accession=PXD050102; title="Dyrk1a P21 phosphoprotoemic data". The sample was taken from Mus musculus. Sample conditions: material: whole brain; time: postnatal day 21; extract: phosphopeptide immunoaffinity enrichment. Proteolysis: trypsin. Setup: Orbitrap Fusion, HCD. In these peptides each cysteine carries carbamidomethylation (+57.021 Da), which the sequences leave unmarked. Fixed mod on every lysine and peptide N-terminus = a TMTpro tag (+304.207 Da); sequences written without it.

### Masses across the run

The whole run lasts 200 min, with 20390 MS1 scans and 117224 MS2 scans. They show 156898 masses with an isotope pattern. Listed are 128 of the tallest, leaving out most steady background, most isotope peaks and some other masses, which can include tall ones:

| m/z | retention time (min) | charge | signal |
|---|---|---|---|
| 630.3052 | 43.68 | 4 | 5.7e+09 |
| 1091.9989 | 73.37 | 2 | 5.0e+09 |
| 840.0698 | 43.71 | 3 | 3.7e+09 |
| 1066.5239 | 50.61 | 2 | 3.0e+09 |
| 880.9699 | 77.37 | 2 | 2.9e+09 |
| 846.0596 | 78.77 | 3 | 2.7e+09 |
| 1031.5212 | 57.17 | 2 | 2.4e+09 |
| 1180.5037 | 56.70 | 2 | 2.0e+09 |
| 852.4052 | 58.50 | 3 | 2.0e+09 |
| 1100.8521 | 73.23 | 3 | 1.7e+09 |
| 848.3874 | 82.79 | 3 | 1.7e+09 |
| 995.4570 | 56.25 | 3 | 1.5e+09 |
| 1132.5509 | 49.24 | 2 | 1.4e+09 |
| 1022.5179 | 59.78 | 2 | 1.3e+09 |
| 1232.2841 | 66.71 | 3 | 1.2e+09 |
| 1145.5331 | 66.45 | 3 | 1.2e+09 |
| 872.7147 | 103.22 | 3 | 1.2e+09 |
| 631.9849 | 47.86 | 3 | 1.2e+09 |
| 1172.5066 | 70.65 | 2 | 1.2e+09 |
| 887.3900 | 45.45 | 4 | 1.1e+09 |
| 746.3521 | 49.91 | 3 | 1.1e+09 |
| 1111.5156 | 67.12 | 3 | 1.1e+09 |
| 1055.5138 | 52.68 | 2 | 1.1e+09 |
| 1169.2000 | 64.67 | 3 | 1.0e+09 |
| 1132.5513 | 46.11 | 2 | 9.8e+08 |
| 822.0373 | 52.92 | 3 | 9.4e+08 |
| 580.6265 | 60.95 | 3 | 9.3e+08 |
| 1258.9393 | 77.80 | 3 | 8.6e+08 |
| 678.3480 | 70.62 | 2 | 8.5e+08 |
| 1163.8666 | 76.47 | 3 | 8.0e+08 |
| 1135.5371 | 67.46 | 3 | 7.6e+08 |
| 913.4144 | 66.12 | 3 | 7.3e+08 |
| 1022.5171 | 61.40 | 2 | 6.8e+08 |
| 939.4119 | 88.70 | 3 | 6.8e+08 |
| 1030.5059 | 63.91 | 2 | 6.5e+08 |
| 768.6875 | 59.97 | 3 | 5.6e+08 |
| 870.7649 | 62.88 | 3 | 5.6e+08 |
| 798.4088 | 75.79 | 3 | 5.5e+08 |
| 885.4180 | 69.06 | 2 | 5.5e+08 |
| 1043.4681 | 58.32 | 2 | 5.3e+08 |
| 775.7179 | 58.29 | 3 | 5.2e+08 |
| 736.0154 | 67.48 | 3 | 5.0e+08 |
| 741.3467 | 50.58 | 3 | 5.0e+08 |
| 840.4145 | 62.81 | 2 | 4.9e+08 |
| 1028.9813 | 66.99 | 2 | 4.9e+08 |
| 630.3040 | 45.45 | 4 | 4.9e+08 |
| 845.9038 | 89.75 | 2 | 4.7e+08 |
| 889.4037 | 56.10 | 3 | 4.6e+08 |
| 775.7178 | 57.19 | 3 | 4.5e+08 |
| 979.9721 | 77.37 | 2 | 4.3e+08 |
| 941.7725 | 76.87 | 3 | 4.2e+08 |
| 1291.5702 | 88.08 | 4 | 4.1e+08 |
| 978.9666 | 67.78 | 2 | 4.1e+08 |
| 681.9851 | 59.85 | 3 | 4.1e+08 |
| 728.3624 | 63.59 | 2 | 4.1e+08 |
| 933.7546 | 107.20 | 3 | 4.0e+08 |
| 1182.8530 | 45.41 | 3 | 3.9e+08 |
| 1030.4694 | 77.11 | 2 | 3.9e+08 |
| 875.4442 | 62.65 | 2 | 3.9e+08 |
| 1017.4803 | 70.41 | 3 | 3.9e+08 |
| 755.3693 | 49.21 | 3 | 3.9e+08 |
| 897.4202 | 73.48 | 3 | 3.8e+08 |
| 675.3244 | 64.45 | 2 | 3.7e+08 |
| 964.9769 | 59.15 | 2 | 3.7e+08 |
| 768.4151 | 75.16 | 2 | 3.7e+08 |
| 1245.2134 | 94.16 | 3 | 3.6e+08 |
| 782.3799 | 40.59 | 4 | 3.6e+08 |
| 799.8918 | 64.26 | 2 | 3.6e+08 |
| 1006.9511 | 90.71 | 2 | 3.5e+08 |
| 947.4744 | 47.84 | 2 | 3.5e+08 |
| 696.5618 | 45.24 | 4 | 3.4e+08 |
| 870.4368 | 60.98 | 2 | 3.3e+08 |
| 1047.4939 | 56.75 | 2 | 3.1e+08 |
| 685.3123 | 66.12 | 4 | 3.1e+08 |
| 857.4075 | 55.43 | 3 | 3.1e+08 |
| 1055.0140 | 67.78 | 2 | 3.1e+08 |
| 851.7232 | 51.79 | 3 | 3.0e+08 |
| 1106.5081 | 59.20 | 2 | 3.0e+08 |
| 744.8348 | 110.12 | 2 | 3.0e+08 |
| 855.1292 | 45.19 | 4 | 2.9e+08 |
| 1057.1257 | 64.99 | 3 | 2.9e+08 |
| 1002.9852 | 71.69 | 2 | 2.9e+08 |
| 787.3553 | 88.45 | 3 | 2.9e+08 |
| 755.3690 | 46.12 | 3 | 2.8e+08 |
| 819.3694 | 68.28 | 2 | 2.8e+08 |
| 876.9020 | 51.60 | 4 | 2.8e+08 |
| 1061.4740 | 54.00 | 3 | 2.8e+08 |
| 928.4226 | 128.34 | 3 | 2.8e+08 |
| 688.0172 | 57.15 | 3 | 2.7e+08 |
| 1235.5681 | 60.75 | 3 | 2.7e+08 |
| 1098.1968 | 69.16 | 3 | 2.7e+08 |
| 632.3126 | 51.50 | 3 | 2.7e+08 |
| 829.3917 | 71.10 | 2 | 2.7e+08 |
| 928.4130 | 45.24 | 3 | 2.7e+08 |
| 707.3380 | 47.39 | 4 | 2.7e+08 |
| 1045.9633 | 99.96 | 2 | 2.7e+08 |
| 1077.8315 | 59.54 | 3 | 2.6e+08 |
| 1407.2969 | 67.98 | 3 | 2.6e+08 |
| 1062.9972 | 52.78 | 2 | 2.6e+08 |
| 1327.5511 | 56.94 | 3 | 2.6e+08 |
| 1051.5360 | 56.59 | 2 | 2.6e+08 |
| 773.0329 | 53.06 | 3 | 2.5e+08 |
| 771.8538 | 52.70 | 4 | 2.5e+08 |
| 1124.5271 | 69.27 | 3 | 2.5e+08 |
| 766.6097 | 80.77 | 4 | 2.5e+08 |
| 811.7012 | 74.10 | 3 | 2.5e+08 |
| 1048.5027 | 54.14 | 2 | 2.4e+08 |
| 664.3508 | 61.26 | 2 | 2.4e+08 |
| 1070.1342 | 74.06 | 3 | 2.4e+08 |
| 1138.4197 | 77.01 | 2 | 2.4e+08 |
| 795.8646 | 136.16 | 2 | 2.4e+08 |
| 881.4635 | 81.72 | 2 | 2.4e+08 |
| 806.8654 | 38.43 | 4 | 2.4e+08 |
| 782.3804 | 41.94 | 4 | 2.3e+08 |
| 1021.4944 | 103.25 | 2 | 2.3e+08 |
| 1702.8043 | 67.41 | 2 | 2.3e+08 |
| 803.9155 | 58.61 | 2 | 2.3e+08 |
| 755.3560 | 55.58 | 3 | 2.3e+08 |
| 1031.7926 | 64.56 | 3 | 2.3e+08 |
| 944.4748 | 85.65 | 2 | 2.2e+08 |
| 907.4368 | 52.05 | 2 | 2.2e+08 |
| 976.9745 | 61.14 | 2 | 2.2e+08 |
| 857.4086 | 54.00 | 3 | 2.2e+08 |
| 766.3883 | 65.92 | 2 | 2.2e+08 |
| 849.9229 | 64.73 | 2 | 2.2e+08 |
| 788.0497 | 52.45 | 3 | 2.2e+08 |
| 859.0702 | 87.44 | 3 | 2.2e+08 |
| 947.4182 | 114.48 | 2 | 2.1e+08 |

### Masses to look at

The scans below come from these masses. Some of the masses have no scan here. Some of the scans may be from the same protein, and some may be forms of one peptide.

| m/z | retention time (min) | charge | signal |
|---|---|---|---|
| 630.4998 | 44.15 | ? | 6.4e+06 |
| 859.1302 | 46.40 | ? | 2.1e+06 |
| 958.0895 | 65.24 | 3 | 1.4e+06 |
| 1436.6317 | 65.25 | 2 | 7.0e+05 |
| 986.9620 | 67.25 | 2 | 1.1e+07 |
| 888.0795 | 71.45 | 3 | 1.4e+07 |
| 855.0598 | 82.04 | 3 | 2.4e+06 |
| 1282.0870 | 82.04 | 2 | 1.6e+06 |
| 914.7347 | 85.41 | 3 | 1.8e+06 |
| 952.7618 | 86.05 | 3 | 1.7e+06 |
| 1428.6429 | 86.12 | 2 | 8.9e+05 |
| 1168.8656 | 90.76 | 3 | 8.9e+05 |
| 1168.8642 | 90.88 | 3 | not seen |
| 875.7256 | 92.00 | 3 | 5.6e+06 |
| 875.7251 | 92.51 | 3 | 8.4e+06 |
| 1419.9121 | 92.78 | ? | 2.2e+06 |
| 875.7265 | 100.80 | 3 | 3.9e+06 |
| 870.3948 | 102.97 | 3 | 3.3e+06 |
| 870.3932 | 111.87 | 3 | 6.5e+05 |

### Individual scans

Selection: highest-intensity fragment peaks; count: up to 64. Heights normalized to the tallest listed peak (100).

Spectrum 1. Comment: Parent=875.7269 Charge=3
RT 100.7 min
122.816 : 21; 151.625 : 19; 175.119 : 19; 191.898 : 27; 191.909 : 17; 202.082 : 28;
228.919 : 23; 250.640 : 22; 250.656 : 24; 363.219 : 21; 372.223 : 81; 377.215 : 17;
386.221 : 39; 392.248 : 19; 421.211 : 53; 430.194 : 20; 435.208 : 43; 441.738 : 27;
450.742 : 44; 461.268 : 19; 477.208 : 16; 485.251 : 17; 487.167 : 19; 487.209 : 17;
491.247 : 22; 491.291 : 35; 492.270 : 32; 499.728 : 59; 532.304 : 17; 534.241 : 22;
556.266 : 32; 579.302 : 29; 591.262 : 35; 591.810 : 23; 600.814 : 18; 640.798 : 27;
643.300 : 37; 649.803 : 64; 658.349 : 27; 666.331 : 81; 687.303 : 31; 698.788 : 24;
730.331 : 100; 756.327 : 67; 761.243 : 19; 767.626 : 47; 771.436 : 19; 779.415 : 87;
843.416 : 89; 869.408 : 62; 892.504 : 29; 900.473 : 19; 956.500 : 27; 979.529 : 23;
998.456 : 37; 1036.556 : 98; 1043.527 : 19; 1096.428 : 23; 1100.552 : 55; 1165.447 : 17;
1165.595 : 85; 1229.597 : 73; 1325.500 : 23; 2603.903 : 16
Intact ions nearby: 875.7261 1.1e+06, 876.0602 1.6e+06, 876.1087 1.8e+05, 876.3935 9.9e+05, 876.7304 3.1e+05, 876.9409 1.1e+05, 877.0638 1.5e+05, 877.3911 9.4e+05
Candidate: SS(+79.97)AGS(+79.97)LESNVEGSIISSPHM(+15.99)R (prob. 95%)
From: IQ motif and Sec7 domain 1 (Iqsec1, E9PUA3)
Explained peaks: y6 at 730.33, y10-CH4SO at 1036.56, y7 at 843.42, y7-CH4SO at 779.42, y11-CH4SO at 1165.60, y6-CH4SO at 666.33, y11 at 1229.60, b5-H3PO4 at 756.33, b6-H3PO4 at 869.41, y10 at 1100.55, y18²⁺ at 998.46, y5 at 643.30, y4 at 556.27, y4-CH4SO at 492.27, b4 at 687.30, y5-CH4SO at 579.30, y8-CH4SO at 892.50, y8 at 956.50, b7 at 1096.43, y9-CH4SO at 979.53, int. ESNV at 430.19, b2-H3PO4 at 461.27, y9 at 1043.53, b1 at 392.25, y1 at 175.12, b3-H3PO4 at 532.30, b8-H2O at 1165.45

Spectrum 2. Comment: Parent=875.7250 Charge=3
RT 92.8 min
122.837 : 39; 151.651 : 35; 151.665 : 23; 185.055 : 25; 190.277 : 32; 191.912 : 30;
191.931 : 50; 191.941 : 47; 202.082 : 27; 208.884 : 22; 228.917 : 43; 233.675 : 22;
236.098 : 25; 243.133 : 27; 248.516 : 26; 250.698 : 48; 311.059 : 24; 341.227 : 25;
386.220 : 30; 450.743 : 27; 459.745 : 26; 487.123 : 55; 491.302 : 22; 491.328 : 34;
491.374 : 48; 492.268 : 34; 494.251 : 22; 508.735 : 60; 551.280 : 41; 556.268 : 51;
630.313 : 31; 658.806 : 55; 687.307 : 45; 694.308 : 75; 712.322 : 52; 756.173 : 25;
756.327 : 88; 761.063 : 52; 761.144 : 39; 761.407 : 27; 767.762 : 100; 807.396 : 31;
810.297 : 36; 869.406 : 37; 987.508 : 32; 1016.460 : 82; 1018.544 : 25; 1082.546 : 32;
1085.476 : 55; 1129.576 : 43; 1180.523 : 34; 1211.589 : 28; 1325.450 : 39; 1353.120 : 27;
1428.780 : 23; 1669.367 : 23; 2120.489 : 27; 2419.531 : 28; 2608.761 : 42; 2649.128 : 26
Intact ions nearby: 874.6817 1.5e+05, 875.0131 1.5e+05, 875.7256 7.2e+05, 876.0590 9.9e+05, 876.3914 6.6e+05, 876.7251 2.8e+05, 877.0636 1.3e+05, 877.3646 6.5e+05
Candidate: S(+79.97)SAGSLESNVEGSIISS(+79.97)PHM(+15.99)R (prob. 55%); alternatively SS(+79.97)AGSLESNVEGSIISS(+79.97)PHM(+15.99)R (prob. 25%); alternatively S(+79.97)SAGSLESNVEGSIIS(+79.97)SPHM(+15.99)R (prob. 5%)
Too few site-determining ions to place the modification firmly.
From: IQ motif and Sec7 domain 1 (Iqsec1, E9PUA3)
Explained peaks for the first candidate: b5-H2O at 756.33, b7 at 1016.46, y6-H3PO4 at 712.32, y4 at 556.27, b4 at 687.31, b6-H2O at 869.41, y6 at 810.30, y10 at 1180.52, y4-CH4SO at 492.27, y10-H3PO4 at 1082.55, y11-H3PO4 at 1211.59

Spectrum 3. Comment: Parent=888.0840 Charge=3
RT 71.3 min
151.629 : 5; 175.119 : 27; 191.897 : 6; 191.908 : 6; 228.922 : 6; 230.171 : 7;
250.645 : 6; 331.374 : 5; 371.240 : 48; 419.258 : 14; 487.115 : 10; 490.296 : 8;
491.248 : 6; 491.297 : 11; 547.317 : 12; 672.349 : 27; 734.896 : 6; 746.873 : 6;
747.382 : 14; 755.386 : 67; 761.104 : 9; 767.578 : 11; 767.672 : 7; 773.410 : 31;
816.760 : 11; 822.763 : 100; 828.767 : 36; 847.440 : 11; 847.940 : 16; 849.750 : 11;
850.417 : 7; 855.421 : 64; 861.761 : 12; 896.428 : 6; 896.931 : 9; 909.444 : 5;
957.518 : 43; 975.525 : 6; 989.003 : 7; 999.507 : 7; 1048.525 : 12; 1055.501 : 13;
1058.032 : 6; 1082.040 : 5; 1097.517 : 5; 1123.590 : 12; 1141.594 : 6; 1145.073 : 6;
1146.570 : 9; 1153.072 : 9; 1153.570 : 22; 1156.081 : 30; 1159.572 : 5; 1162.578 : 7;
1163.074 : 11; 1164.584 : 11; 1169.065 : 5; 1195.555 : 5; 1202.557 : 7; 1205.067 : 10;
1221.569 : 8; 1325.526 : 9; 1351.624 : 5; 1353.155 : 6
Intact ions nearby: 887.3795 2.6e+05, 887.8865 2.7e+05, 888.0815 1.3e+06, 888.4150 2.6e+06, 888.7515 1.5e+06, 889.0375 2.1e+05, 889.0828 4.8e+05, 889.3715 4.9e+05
Candidate: NAGPEPETSRPS(+79.97)PLGSYS(+79.97)PVR (prob. 90%); alternatively NAGPEPETSRPS(+79.97)PLGS(+79.97)YSPVR (prob. 5%)
Too few site-determining ions to place the modification firmly.
From: AP-4 complex accessory subunit RUSC2 (Rusc2, Q80U22)
Explained peaks for the first candidate: prec-H3PO4³⁺ at 855.42, y3 at 371.24, y9-H3PO4 at 957.52, b5 at 773.41, y1 at 175.12, b10²⁺ at 672.35, b1 at 419.26, y7-H3PO4 at 747.38, y9 at 1055.50, b3 at 547.32, y16-H3PO4²⁺ iso1 at 896.93, y11-H3PO4 at 1221.57, b2 at 490.30, b7 at 999.51, y16-H3PO4²⁺ at 896.43, b18-H3PO4²⁺ at 1097.52, b14²⁺ at 909.44

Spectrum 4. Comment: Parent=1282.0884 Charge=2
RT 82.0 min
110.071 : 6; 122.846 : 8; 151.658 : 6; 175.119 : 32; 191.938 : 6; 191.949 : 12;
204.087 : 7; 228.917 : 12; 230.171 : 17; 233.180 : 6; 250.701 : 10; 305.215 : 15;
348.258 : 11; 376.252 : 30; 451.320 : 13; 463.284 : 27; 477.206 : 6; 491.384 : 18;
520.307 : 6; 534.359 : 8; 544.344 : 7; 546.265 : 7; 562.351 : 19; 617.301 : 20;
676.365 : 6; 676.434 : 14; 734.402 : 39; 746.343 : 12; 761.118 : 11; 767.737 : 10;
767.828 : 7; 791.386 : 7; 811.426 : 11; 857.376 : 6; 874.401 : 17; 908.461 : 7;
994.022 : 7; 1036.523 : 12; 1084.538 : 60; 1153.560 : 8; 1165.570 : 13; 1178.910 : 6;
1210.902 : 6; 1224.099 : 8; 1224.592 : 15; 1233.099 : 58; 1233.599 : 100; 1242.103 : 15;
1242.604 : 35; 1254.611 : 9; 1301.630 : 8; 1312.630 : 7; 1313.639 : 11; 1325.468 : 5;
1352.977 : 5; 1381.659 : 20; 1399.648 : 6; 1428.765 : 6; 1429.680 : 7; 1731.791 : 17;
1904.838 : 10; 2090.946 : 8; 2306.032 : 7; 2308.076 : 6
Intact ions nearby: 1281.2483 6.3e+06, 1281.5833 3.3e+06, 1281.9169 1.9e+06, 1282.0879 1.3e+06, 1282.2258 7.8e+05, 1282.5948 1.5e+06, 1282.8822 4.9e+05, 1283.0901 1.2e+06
Candidate: ASVGDSSQEFS(+79.97)PIQEAQQDR (prob. 99%)
From: AP-4 complex accessory subunit RUSC2 (Rusc2, Q80U22)
Explained peaks: prec-H3PO4²⁺ iso1 at 1233.60, y9 at 1084.54, prec-H3PO4²⁺ at 1233.10, b5 at 734.40, y1 at 175.12, b1 at 376.25, b2 at 463.28, y5 at 617.30, b11-H3PO4 at 1381.66, b3 at 562.35, y7 at 874.40, y15-H3PO4 at 1731.79, whole tag at 305.22, b9 at 1165.57, b8 at 1036.52, y6 at 746.34, b10 iso1 at 1313.64, a1 at 348.26, y10-H3PO4 at 1153.56, a3 at 534.36, b7 at 908.46, y12-H3PO4 at 1429.68, b10 at 1312.63, y4 at 546.27, b3-H2O at 544.34, y7-NH3 at 857.38

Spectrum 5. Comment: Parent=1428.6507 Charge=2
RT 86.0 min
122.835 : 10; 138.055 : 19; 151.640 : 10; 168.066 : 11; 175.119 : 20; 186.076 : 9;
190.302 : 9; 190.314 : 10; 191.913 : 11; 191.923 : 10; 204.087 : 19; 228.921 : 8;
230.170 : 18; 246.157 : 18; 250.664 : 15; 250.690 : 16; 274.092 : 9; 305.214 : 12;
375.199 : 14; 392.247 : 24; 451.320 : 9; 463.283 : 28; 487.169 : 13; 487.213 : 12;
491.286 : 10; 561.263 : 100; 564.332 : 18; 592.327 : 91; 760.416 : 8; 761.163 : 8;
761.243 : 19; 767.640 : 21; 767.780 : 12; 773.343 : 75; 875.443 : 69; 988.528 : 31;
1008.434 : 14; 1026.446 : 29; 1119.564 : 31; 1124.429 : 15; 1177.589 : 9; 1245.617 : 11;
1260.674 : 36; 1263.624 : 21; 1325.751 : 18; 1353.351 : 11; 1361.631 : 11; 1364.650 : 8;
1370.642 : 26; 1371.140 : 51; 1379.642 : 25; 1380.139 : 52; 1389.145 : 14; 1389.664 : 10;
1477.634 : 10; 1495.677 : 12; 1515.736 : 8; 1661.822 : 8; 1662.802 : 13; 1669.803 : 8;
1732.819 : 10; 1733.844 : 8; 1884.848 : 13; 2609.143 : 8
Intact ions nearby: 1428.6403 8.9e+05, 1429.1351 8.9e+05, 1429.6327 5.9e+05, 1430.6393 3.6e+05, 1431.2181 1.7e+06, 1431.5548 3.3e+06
Candidate: SAEPADLMGSPTAEAPSS(+79.97)PDGEEAR (prob. 85%)
From: Arf-GAP with GTPase, ANK repeat and PH domain-containing protein 1 (Agap1, E9Q3K3)
Explained peaks: y5 at 561.26, b3 at 592.33, y7 at 773.34, b6 at 875.44, prec-H3PO4²⁺ iso1 at 1380.14, b8 at 1119.56, b7 at 988.53, y10-H3PO4 at 1026.45, b2 at 463.28, prec-H3PO4²⁺ at 1379.64, b1 at 392.25, b10 at 1263.62, y1 at 175.12, y2 at 246.16, a3 at 564.33, y10 at 1124.43, y3 at 375.20, whole tag at 305.21, y15-H3PO4 at 1495.68, y4-NH3 at 487.21, b10-H2O at 1245.62, b5 at 760.42

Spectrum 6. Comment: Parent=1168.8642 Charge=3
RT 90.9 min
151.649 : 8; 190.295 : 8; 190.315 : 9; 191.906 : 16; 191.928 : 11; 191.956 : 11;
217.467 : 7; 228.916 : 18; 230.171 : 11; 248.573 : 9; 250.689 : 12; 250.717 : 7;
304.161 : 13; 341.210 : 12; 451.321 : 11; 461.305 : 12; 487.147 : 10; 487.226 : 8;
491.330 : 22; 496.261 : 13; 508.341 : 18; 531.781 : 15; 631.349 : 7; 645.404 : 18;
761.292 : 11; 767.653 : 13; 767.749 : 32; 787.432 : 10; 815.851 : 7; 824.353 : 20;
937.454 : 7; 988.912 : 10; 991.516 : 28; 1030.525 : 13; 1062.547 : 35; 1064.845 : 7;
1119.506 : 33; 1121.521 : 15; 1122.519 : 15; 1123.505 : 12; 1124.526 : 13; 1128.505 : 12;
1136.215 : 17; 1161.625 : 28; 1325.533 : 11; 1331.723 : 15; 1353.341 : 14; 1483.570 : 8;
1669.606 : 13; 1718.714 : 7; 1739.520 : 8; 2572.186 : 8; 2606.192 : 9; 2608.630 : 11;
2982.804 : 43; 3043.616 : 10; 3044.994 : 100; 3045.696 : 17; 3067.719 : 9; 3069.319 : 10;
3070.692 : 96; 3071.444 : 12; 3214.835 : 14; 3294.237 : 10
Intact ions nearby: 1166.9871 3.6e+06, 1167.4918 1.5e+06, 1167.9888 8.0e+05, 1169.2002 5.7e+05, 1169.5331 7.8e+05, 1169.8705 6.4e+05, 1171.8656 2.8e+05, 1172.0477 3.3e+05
Candidate: GVGAS(+79.97)EGGEEDEEDAEEVAVVAGSSDHGK (prob. 90%)
From: AP-4 complex accessory subunit RUSC2 (Rusc2, Q80U22)
Explained peaks: y8 at 1062.55, y9 at 1161.63, y7 at 991.52, y2 at 508.34, y3 at 645.40, prec-H3PO4³⁺ at 1136.22, y8²⁺ at 531.78, y11 at 1331.72, y19²⁺ at 1124.53, y7²⁺ at 496.26, b9-H3PO4 at 1030.53, b9 at 1128.51, b2 at 461.31, y1 at 451.32, b6-H3PO4 at 787.43, b12-H2O at 1483.57, b15-H3PO4 at 1718.71

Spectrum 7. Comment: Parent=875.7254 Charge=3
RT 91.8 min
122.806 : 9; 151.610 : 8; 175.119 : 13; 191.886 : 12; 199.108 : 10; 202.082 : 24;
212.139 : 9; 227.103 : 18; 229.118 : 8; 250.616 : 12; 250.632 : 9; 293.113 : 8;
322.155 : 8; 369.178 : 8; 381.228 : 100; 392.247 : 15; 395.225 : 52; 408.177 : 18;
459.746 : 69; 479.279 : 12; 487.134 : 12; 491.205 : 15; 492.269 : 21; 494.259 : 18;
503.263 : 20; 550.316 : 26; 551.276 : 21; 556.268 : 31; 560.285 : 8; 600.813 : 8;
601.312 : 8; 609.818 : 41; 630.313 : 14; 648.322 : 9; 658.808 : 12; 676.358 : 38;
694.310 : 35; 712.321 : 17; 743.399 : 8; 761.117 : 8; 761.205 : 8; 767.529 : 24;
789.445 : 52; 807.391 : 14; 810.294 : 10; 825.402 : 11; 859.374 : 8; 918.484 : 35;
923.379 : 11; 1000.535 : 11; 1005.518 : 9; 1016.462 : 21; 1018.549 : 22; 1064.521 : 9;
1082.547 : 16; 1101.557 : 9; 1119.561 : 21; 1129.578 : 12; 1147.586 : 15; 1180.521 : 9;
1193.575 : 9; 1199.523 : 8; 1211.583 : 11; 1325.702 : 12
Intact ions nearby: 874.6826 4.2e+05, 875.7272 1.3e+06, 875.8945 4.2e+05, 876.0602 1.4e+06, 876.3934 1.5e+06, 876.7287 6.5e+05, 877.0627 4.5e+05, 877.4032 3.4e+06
Same precursor as scan 1, but 9 min earlier. A modification may sit on another residue here, which would move the fragments between the two sites. Recurring here: scan 1's b1, y1 and y4.
Candidate: SSAGS(+79.97)LESNVEGSIISS(+79.97)PHM(+15.99)R (prob. 90%); alternatively SSAGS(+79.97)LESNVEGSIIS(+79.97)SPHM(+15.99)R (prob. 10%)
Too few site-determining ions to place the modification firmly.
From: IQ motif and Sec7 domain 1 (Iqsec1, E9PUA3)
Explained peaks for the first candidate: b6-H3PO4 at 789.45, b5-H3PO4 at 676.36, b7-H3PO4 at 918.48, y4 at 556.27, b3 at 550.32, y4-CH4SO at 492.27, b9-H3PO4 at 1119.56, b7 at 1016.46, y6-H3PO4 at 712.32, y10-H3PO4 at 1082.55, b1 at 392.25, y1 at 175.12, b2 at 479.28, y11-H3PO4 at 1211.58, y7-H3PO4 at 825.40, y7 at 923.38, y6 at 810.29, y10 at 1180.52, b8-H3PO4 at 1005.52, b9-H2O at 1199.52, y2 at 322.16

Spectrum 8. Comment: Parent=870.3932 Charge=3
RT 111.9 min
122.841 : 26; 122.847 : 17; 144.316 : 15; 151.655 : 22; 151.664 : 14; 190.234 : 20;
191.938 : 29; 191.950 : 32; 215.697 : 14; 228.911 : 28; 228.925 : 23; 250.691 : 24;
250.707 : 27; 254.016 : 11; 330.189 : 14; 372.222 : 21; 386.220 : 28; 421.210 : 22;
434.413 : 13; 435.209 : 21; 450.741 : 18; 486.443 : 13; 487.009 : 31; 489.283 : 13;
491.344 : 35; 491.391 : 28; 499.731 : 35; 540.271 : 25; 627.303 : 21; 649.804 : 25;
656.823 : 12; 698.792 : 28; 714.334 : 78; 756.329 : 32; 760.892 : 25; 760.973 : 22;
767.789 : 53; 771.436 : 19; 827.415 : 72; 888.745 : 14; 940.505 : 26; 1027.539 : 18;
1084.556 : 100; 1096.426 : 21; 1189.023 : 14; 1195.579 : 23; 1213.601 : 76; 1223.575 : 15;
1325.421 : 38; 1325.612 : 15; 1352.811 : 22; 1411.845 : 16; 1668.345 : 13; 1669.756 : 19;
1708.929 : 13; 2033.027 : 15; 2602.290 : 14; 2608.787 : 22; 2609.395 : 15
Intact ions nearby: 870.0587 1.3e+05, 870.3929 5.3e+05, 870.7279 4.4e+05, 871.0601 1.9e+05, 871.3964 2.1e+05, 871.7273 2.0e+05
Against scan 1, this peptide measures about 16.00 Da lighter. Shared peaks include scan 1's b7. Moved by the same mass: that scan's y4 to 540.27, y5 to 627.30, y6 to 714.33, y7 to 827.42, y8 to 940.51.
Candidate: S(+79.97)SAGS(+79.97)LESNVEGSIISSPHMR (prob. 55%); alternatively S(+79.97)S(+79.97)AGSLESNVEGSIISSPHMR (prob. 25%); alternatively SS(+79.97)AGS(+79.97)LESNVEGSIISSPHMR (prob. 20%)
Too few site-determining ions to place the modification firmly.
From: IQ motif and Sec7 domain 1 (Iqsec1, E9PUA3)
Explained peaks for the first candidate: y10 at 1084.56, y6 at 714.33, y11 at 1213.60, y7 at 827.42, b5-H3PO4 at 756.33, y8 at 940.51, y4 at 540.27, y11-H2O at 1195.58, y5 at 627.30, b7 at 1096.43, y9 at 1027.54

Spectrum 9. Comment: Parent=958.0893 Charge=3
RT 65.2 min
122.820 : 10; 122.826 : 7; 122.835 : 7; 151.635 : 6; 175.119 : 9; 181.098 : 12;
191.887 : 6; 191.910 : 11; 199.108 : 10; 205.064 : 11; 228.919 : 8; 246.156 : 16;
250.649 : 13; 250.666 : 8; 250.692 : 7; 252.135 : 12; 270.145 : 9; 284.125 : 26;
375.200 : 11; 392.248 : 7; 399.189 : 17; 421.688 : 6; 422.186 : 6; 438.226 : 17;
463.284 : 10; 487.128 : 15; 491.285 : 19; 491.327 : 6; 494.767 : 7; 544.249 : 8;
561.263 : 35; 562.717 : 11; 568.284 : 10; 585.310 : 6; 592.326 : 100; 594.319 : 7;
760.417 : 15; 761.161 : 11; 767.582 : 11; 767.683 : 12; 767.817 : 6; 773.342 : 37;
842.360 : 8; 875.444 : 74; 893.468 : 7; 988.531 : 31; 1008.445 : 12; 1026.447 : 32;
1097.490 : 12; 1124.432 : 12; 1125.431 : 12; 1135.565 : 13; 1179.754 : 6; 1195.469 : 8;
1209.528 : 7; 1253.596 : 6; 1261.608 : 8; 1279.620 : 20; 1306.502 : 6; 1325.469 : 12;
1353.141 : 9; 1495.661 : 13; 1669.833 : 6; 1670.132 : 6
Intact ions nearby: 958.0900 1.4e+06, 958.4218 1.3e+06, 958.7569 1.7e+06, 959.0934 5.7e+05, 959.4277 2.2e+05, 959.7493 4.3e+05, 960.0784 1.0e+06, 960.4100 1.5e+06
Against scan 5, the neutral mass is about 15.96 Da heavier. The peaks in common include scan 5's b6, b7, y1, y2, y3, y5, y7 and y10.
Candidate: SAEPADLM(+15.99)GSPTAEAPSS(+79.97)PDGEEAR (prob. 98%)
From: Arf-GAP with GTPase, ANK repeat and PH domain-containing protein 1 (Agap1, E9Q3K3)
Explained peaks: b3 at 592.33, b6 at 875.44, y7 at 773.34, y5 at 561.26, y10-H3PO4 at 1026.45, b7 at 988.53, int. PAD at 284.13, b10 at 1279.62, int. PTAE at 399.19, y2 at 246.16, b5 at 760.42, y15-H3PO4 at 1495.66, b8 at 1135.57, y11-H3PO4 at 1097.49, int. PT-H2O at 181.10, y10 iso1 at 1125.43, y10 at 1124.43, int. PTA-H2O at 252.14, y3 at 375.20, int. M(+15.99)G at 205.06, y10²⁺ at 562.72, b2 at 463.28, int. PT at 199.11, y1 at 175.12, int. PTA at 270.15, y11 at 1195.47, y8-H3PO4 at 842.36, b10-H2O at 1261.61, b1 at 392.25, y12-H2O at 1306.50, y8-H3PO4²⁺ iso1 at 422.19, y8-H3PO4²⁺ at 421.69

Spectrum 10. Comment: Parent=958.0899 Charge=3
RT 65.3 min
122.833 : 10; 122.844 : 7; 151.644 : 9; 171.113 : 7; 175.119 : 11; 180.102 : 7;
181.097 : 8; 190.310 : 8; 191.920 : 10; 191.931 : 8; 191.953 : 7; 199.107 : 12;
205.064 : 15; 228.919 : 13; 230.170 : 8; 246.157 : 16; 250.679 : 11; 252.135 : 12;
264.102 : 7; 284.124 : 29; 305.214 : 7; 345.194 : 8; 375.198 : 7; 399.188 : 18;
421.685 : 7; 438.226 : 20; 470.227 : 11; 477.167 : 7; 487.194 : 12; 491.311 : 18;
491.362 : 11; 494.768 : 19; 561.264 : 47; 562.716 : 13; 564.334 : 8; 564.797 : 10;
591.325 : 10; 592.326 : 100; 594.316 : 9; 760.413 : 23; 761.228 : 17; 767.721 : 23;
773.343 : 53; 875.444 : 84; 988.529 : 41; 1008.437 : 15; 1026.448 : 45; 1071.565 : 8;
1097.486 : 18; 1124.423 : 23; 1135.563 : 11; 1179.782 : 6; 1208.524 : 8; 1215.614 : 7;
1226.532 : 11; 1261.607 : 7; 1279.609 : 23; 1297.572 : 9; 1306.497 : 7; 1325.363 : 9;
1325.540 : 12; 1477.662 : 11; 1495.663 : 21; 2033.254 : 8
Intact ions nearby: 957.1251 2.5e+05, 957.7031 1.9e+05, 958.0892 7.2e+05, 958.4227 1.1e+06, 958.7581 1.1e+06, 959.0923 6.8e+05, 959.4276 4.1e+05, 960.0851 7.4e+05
Same precursor as scan 9 and at about the same time. The peaks in common include that scan's b10, y1, y2, y3, y5, y7, y10 and y10²⁺.
Candidate: SAEPADLM(+15.99)GSPTAEAPSS(+79.97)PDGEEAR (prob. 95%)
From: Arf-GAP with GTPase, ANK repeat and PH domain-containing protein 1 (Agap1, E9Q3K3)
Explained peaks: b3 at 592.33, b6 at 875.44, y7 at 773.34, y5 at 561.26, y10-H3PO4 at 1026.45, b7 at 988.53, int. PAD at 284.12, b5 at 760.41, y10 at 1124.42, b10 at 1279.61, y15-H3PO4 at 1495.66, int. PTAE at 399.19, y11-H3PO4 at 1097.49, y2 at 246.16, int. M(+15.99)G at 205.06, y10²⁺ at 562.72, int. PT at 199.11, y12-H3PO4 at 1226.53, b8 at 1135.56, int. PTAEA at 470.23, y1 at 175.12, y13-H3PO4 at 1297.57, int. PT-H2O at 181.10, a3 at 564.33, b8-CH4SO at 1071.57, b10-H2O at 1261.61, int. PT-CO at 171.11, whole tag at 305.21, y3 at 375.20, b10-CH4SO at 1215.61, y8-H3PO4²⁺ at 421.69, y12-H2O at 1306.50

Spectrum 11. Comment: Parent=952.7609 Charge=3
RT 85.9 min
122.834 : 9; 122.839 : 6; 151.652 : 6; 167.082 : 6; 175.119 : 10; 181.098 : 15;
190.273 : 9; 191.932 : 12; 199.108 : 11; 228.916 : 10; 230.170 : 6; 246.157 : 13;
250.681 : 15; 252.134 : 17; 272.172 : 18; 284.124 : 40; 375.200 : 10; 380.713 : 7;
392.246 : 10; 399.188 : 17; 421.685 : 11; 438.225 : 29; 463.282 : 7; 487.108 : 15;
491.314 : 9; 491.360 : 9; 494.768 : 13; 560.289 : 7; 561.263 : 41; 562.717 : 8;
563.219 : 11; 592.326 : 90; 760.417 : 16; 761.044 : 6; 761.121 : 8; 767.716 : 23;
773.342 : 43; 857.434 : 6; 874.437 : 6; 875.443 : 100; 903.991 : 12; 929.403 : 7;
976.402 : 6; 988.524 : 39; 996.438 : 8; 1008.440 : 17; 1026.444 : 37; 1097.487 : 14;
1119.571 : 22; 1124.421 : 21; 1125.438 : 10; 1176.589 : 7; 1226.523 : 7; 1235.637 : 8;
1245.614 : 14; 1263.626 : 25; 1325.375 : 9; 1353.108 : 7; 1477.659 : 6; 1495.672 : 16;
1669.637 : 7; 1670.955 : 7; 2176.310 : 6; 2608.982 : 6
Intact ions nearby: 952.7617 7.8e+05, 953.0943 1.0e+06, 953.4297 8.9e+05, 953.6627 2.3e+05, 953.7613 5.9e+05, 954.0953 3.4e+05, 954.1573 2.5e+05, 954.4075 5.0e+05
The same neutral mass as scan 5, at another charge and at about the same time. Shared peaks include that scan's b8, b10, y1, y2, y3, y5, y7 and y10.
Candidate: SAEPADLMGSPTAEAPSS(+79.97)PDGEEAR (prob. 95%)
From: Arf-GAP with GTPase, ANK repeat and PH domain-containing protein 1 (Agap1, E9Q3K3)
Explained peaks: b6 at 875.44, b3 at 592.33, y7 at 773.34, y5 at 561.26, int. PAD at 284.12, b7 at 988.52, y10-H3PO4 at 1026.44, b10 at 1263.63, b8 at 1119.57, y10 at 1124.42, int. PTAE at 399.19, b5 at 760.42, y15-H3PO4 at 1495.67, int. PT-H2O at 181.10, b10-H2O at 1245.61, y11-H3PO4 at 1097.49, y2 at 246.16, y8-H3PO4²⁺ at 421.69, int. PT at 199.11, y1 at 175.12, y3 at 375.20, b1 at 392.25, y10²⁺ at 562.72, y12-H3PO4 at 1226.52, b9 at 1176.59, b2 at 463.28, y9-H3PO4 at 929.40, b6-H2O at 857.43

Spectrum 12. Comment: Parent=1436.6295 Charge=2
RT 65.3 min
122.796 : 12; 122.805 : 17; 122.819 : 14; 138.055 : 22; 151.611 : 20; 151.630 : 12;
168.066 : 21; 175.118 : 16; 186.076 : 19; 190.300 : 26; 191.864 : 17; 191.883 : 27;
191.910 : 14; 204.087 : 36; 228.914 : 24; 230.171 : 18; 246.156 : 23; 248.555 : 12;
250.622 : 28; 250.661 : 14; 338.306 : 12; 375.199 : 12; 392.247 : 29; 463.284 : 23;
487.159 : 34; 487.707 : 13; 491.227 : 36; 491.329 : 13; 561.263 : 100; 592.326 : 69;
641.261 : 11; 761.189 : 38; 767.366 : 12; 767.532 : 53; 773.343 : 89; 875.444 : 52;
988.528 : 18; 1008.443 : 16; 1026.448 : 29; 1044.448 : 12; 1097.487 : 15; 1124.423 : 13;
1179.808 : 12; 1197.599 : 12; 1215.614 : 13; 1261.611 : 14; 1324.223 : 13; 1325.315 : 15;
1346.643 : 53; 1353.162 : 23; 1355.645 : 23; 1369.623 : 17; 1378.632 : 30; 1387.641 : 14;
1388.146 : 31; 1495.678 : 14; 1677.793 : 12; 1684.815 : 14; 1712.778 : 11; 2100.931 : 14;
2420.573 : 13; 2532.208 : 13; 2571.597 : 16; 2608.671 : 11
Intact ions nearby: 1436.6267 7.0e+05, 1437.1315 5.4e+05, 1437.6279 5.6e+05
The same neutral mass as scan 9, at another charge and at about the same time. The peaks in common include scan 9's b6, b7, y1, y2, y3, y5, y7 and y10.
Candidate: SAEPADLM(+15.99)GSPTAEAPSS(+79.97)PDGEEAR (prob. 95%)
From: Arf-GAP with GTPase, ANK repeat and PH domain-containing protein 1 (Agap1, E9Q3K3)
Explained peaks: y5 at 561.26, y7 at 773.34, b3 at 592.33, b6 at 875.44, prec-H3PO4²⁺ iso1 at 1388.15, y10-H3PO4 at 1026.45, b1 at 392.25, y2 at 246.16, b2 at 463.28, b7 at 988.53, y1 at 175.12, y11-H3PO4 at 1097.49, prec-H3PO4²⁺ at 1387.64, b10-H2O at 1261.61, y15-H3PO4 at 1495.68, b10-CH4SO at 1215.61, y10 at 1124.42, y3 at 375.20, b14 at 1677.79

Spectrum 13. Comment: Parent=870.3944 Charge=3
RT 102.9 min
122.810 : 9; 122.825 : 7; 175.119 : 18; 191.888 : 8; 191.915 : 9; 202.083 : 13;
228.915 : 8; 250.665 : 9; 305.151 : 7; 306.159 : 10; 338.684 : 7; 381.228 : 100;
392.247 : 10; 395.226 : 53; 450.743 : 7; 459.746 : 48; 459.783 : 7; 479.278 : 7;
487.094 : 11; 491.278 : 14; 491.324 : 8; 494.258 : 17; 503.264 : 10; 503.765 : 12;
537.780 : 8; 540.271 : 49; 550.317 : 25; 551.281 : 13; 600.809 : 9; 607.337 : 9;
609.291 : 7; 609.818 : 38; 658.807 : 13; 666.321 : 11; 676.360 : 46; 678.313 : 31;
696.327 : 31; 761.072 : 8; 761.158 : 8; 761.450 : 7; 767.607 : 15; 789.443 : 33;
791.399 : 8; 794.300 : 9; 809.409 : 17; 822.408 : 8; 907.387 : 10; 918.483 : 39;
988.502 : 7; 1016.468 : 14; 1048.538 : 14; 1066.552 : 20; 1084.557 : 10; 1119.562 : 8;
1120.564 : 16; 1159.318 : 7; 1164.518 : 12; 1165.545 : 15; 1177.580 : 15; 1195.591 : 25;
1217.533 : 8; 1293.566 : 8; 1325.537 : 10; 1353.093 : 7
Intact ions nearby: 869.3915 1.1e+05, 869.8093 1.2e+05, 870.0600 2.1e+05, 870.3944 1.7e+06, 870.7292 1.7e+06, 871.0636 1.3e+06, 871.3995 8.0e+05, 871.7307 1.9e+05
Relative to scan 7, the neutral mass is about 15.99 Da lighter. The peaks in common include scan 7's b1, b2, b3, b7 and y1. Shifted by that mass: that scan's y2 to 306.16, y4 to 540.27, y6 to 794.30, y7 to 907.39, y10 to 1164.52.
Candidate: SSAGS(+79.97)LESNVEGSIISS(+79.97)PHMR (prob. 99%)
From: IQ motif and Sec7 domain 1 (Iqsec1, E9PUA3)
Explained peaks: y4 at 540.27, b5-H3PO4 at 676.36, b7-H3PO4 at 918.48, b6-H3PO4 at 789.44, y6-H3PO4 at 696.33, b3 at 550.32, y11-H3PO4 at 1195.59, y10-H3PO4 at 1066.55, y1 at 175.12, y7-H3PO4 at 809.41, b7 at 1016.47, y10 at 1164.52, y7 at 907.39, b1 at 392.25, y2 at 306.16, b4 at 607.34, y6 at 794.30, b9-H3PO4 at 1119.56, b9 at 1217.53, y11 at 1293.57, b2 at 479.28, y5-H3PO4 at 609.29, y5-H3PO4²⁺ at 305.15

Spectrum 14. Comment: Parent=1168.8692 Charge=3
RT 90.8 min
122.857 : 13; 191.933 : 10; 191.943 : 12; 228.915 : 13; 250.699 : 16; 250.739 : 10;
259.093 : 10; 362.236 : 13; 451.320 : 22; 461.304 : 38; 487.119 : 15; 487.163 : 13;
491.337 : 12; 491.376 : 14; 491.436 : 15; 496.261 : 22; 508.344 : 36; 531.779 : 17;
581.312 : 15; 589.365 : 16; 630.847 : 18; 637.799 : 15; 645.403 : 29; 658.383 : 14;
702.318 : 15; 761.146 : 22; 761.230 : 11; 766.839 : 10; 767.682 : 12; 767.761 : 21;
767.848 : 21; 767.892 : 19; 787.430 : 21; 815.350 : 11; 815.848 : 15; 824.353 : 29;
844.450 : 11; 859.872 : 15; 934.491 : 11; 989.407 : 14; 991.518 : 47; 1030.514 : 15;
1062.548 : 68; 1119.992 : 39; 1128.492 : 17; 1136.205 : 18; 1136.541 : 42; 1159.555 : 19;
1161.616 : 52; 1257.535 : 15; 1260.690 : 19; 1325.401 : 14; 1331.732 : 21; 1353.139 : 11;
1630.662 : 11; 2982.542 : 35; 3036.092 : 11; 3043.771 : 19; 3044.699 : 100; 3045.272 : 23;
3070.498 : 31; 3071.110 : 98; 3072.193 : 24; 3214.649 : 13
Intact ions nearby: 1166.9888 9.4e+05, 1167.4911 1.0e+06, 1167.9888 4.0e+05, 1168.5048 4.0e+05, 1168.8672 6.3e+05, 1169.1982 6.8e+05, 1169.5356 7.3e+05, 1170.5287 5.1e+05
The same precursor as scan 6 and at about the same time. The peaks in common include that scan's y2, y3, y7, y7²⁺, y8, y8²⁺, y9 and y11.
Candidate: GVGAS(+79.97)EGGEEDEEDAEEVAVVAGSSDHGK (prob. 99%)
From: AP-4 complex accessory subunit RUSC2 (Rusc2, Q80U22)
Explained peaks: y8 at 1062.55, y9 at 1161.62, y7 at 991.52, prec-H3PO4³⁺ iso1 at 1136.54, b2 at 461.30, y2 at 508.34, y3 at 645.40, y1 at 451.32, y7²⁺ at 496.26, y11 at 1331.73, b6-H3PO4 at 787.43, b10-H3PO4 at 1159.56, y10 at 1260.69, y10²⁺ at 630.85, prec-H3PO4³⁺ at 1136.21, y8²⁺ at 531.78, b9 at 1128.49, b4 at 589.37, b9-H3PO4 at 1030.51, b10 at 1257.54, y9²⁺ at 581.31, b5-H3PO4 at 658.38, b1 at 362.24, b13 at 1630.66, b7-H3PO4 at 844.45, y6 at 934.49, int. EE at 259.09

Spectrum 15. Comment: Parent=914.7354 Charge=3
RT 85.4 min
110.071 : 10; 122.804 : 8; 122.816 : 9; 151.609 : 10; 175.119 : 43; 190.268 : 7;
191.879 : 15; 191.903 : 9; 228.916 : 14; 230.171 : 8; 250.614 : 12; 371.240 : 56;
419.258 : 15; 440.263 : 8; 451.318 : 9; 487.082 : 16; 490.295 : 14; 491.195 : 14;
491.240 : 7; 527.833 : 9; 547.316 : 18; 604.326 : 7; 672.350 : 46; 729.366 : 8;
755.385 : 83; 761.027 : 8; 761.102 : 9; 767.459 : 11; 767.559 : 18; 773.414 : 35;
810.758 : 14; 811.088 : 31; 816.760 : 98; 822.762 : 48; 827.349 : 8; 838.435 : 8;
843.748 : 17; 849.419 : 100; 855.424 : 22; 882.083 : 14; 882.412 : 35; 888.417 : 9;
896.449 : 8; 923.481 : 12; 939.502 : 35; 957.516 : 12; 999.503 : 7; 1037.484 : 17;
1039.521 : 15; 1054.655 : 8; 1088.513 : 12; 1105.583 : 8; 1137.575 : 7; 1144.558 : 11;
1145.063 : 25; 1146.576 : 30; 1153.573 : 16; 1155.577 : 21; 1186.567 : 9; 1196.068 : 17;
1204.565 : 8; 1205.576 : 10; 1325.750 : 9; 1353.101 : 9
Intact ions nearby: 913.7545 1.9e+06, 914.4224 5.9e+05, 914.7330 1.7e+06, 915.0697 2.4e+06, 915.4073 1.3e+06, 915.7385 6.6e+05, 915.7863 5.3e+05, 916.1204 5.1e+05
Relative to scan 3, the neutral mass is about 79.95 Da heavier. Recurring here: scan 3's b1, b2, b3, b5, b7, b10²⁺, y1 and y3.
Candidate: NAGPEPETSRPS(+79.97)PLGS(+79.97)YS(+79.97)PVR (prob. 70%); alternatively NAGPEPETSRPS(+79.97)PLGSY(+79.97)S(+79.97)PVR (prob. 25%)
Too few site-determining ions to place the modification firmly.
From: AP-4 complex accessory subunit RUSC2 (Rusc2, Q80U22)
Explained peaks for the first candidate: b12-H3PO4²⁺ at 755.39, y3 at 371.24, b10²⁺ at 672.35, y1 at 175.12, b5 at 773.41, prec-H3PO4³⁺ iso1 at 882.41, b3 at 547.32, y9-H3PO4 at 1037.48, b1 at 419.26, b2 at 490.30, prec-H3PO4³⁺ at 882.08, y7-H3PO4 at 827.35, y4-H3PO4 at 440.26, b7 at 999.50

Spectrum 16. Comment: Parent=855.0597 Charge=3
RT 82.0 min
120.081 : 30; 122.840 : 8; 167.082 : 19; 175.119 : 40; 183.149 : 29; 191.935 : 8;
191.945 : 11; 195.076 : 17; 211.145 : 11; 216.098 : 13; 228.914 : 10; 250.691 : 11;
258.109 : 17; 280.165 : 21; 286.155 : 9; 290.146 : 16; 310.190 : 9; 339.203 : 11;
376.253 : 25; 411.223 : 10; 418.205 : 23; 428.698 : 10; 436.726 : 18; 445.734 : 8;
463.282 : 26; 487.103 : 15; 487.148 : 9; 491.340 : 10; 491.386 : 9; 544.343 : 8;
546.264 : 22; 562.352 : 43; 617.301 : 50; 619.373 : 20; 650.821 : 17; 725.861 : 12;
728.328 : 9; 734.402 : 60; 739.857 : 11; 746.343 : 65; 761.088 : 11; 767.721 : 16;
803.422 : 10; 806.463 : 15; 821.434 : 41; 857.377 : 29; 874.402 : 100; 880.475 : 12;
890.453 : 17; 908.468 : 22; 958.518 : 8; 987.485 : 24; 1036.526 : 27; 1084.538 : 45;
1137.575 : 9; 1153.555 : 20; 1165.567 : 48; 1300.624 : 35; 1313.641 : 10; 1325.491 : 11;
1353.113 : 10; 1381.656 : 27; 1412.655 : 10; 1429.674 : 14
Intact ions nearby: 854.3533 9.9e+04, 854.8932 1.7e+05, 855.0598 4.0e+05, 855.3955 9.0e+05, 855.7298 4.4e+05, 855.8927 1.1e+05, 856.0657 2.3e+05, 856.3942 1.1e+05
Same neutral mass as scan 4, in a different charge state and at about the same time. Shared peaks include that scan's b8, b9, y1, y4, y5, y6, y7 and y9.
Candidate: ASVGDSSQEFS(+79.97)PIQEAQQDR (prob. 99%)
From: AP-4 complex accessory subunit RUSC2 (Rusc2, Q80U22)
Explained peaks: y7 at 874.40, y6 at 746.34, b5 at 734.40, y5 at 617.30, b9 at 1165.57, y9 at 1084.54, b3 at 562.35, b6 at 821.43, y1 at 175.12, y11-H3PO4 at 1300.62, F immonium at 120.08, y7-NH3 at 857.38, int. PI-CO at 183.15, b8 at 1036.53, b11-H3PO4 at 1381.66, b2 at 463.28, b1 at 376.25, y8 at 987.49, y3 at 418.21, y4 at 546.26, b7 at 908.47, b4 at 619.37, y10-H3PO4 at 1153.56, b7-H2O at 890.45, int. QE at 258.11, y11-H3PO4²⁺ at 650.82, y2 at 290.15, y12-H3PO4 at 1429.67, int. SQ at 216.10, a7 at 880.48, int. PI at 211.15, int. PIQ at 339.20, y7-H2O²⁺ at 428.70, b6-H2O at 803.42, y6-H2O at 728.33, a9 at 1137.58, b3-H2O at 544.34

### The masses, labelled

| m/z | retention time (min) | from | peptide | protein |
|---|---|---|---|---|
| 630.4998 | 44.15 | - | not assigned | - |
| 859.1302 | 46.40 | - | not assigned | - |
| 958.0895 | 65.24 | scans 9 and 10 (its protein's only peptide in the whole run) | SAEPADLM(+15.99)GSPTAEAPSS(+79.97)PDGEEAR | Agap1 (rests on one peptide) |
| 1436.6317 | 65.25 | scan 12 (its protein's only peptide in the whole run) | SAEPADLM(+15.99)GSPTAEAPSS(+79.97)PDGEEAR | Agap1 (rests on one peptide) |
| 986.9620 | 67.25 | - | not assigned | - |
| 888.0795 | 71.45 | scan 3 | NAGPEPETSRPS(+79.97)PLGSYS(+79.97)PVR (site uncertain) | Rusc2 |
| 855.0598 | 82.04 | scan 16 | ASVGDSSQEFS(+79.97)PIQEAQQDR | Rusc2 |
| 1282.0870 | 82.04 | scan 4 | ASVGDSSQEFS(+79.97)PIQEAQQDR | Rusc2 |
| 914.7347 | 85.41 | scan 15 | NAGPEPETSRPS(+79.97)PLGS(+79.97)YS(+79.97)PVR (site uncertain) | Rusc2 |
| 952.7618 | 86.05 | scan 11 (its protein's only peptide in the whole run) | SAEPADLMGSPTAEAPSS(+79.97)PDGEEAR | Agap1 (rests on one peptide) |
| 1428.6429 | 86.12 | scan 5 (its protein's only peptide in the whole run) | SAEPADLMGSPTAEAPSS(+79.97)PDGEEAR | Agap1 (rests on one peptide) |
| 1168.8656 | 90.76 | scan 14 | GVGAS(+79.97)EGGEEDEEDAEEVAVVAGSSDHGK | Rusc2 |
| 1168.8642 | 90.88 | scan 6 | GVGAS(+79.97)EGGEEDEEDAEEVAVVAGSSDHGK | Rusc2 |
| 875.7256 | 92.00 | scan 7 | SSAGS(+79.97)LESNVEGSIISS(+79.97)PHM(+15.99)R (site uncertain) | Iqsec1 |
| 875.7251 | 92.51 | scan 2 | S(+79.97)SAGSLESNVEGSIISS(+79.97)PHM(+15.99)R (site uncertain) | Iqsec1 |
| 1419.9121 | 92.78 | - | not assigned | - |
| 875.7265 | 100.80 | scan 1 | SS(+79.97)AGS(+79.97)LESNVEGSIISSPHM(+15.99)R | Iqsec1 |
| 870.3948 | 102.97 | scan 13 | SSAGS(+79.97)LESNVEGSIISS(+79.97)PHMR | Iqsec1 |
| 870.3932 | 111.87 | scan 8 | S(+79.97)SAGS(+79.97)LESNVEGSIISSPHMR (site uncertain) | Iqsec1 |

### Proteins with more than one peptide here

- Scans 3, 4, 6, 14, 15 and 16: 3 peptides of AP-4 complex accessory subunit RUSC2 (Rusc2, Q80U22). These scans cover residues 562-581, 759-779 and 1226-1254 of its 1514 residues.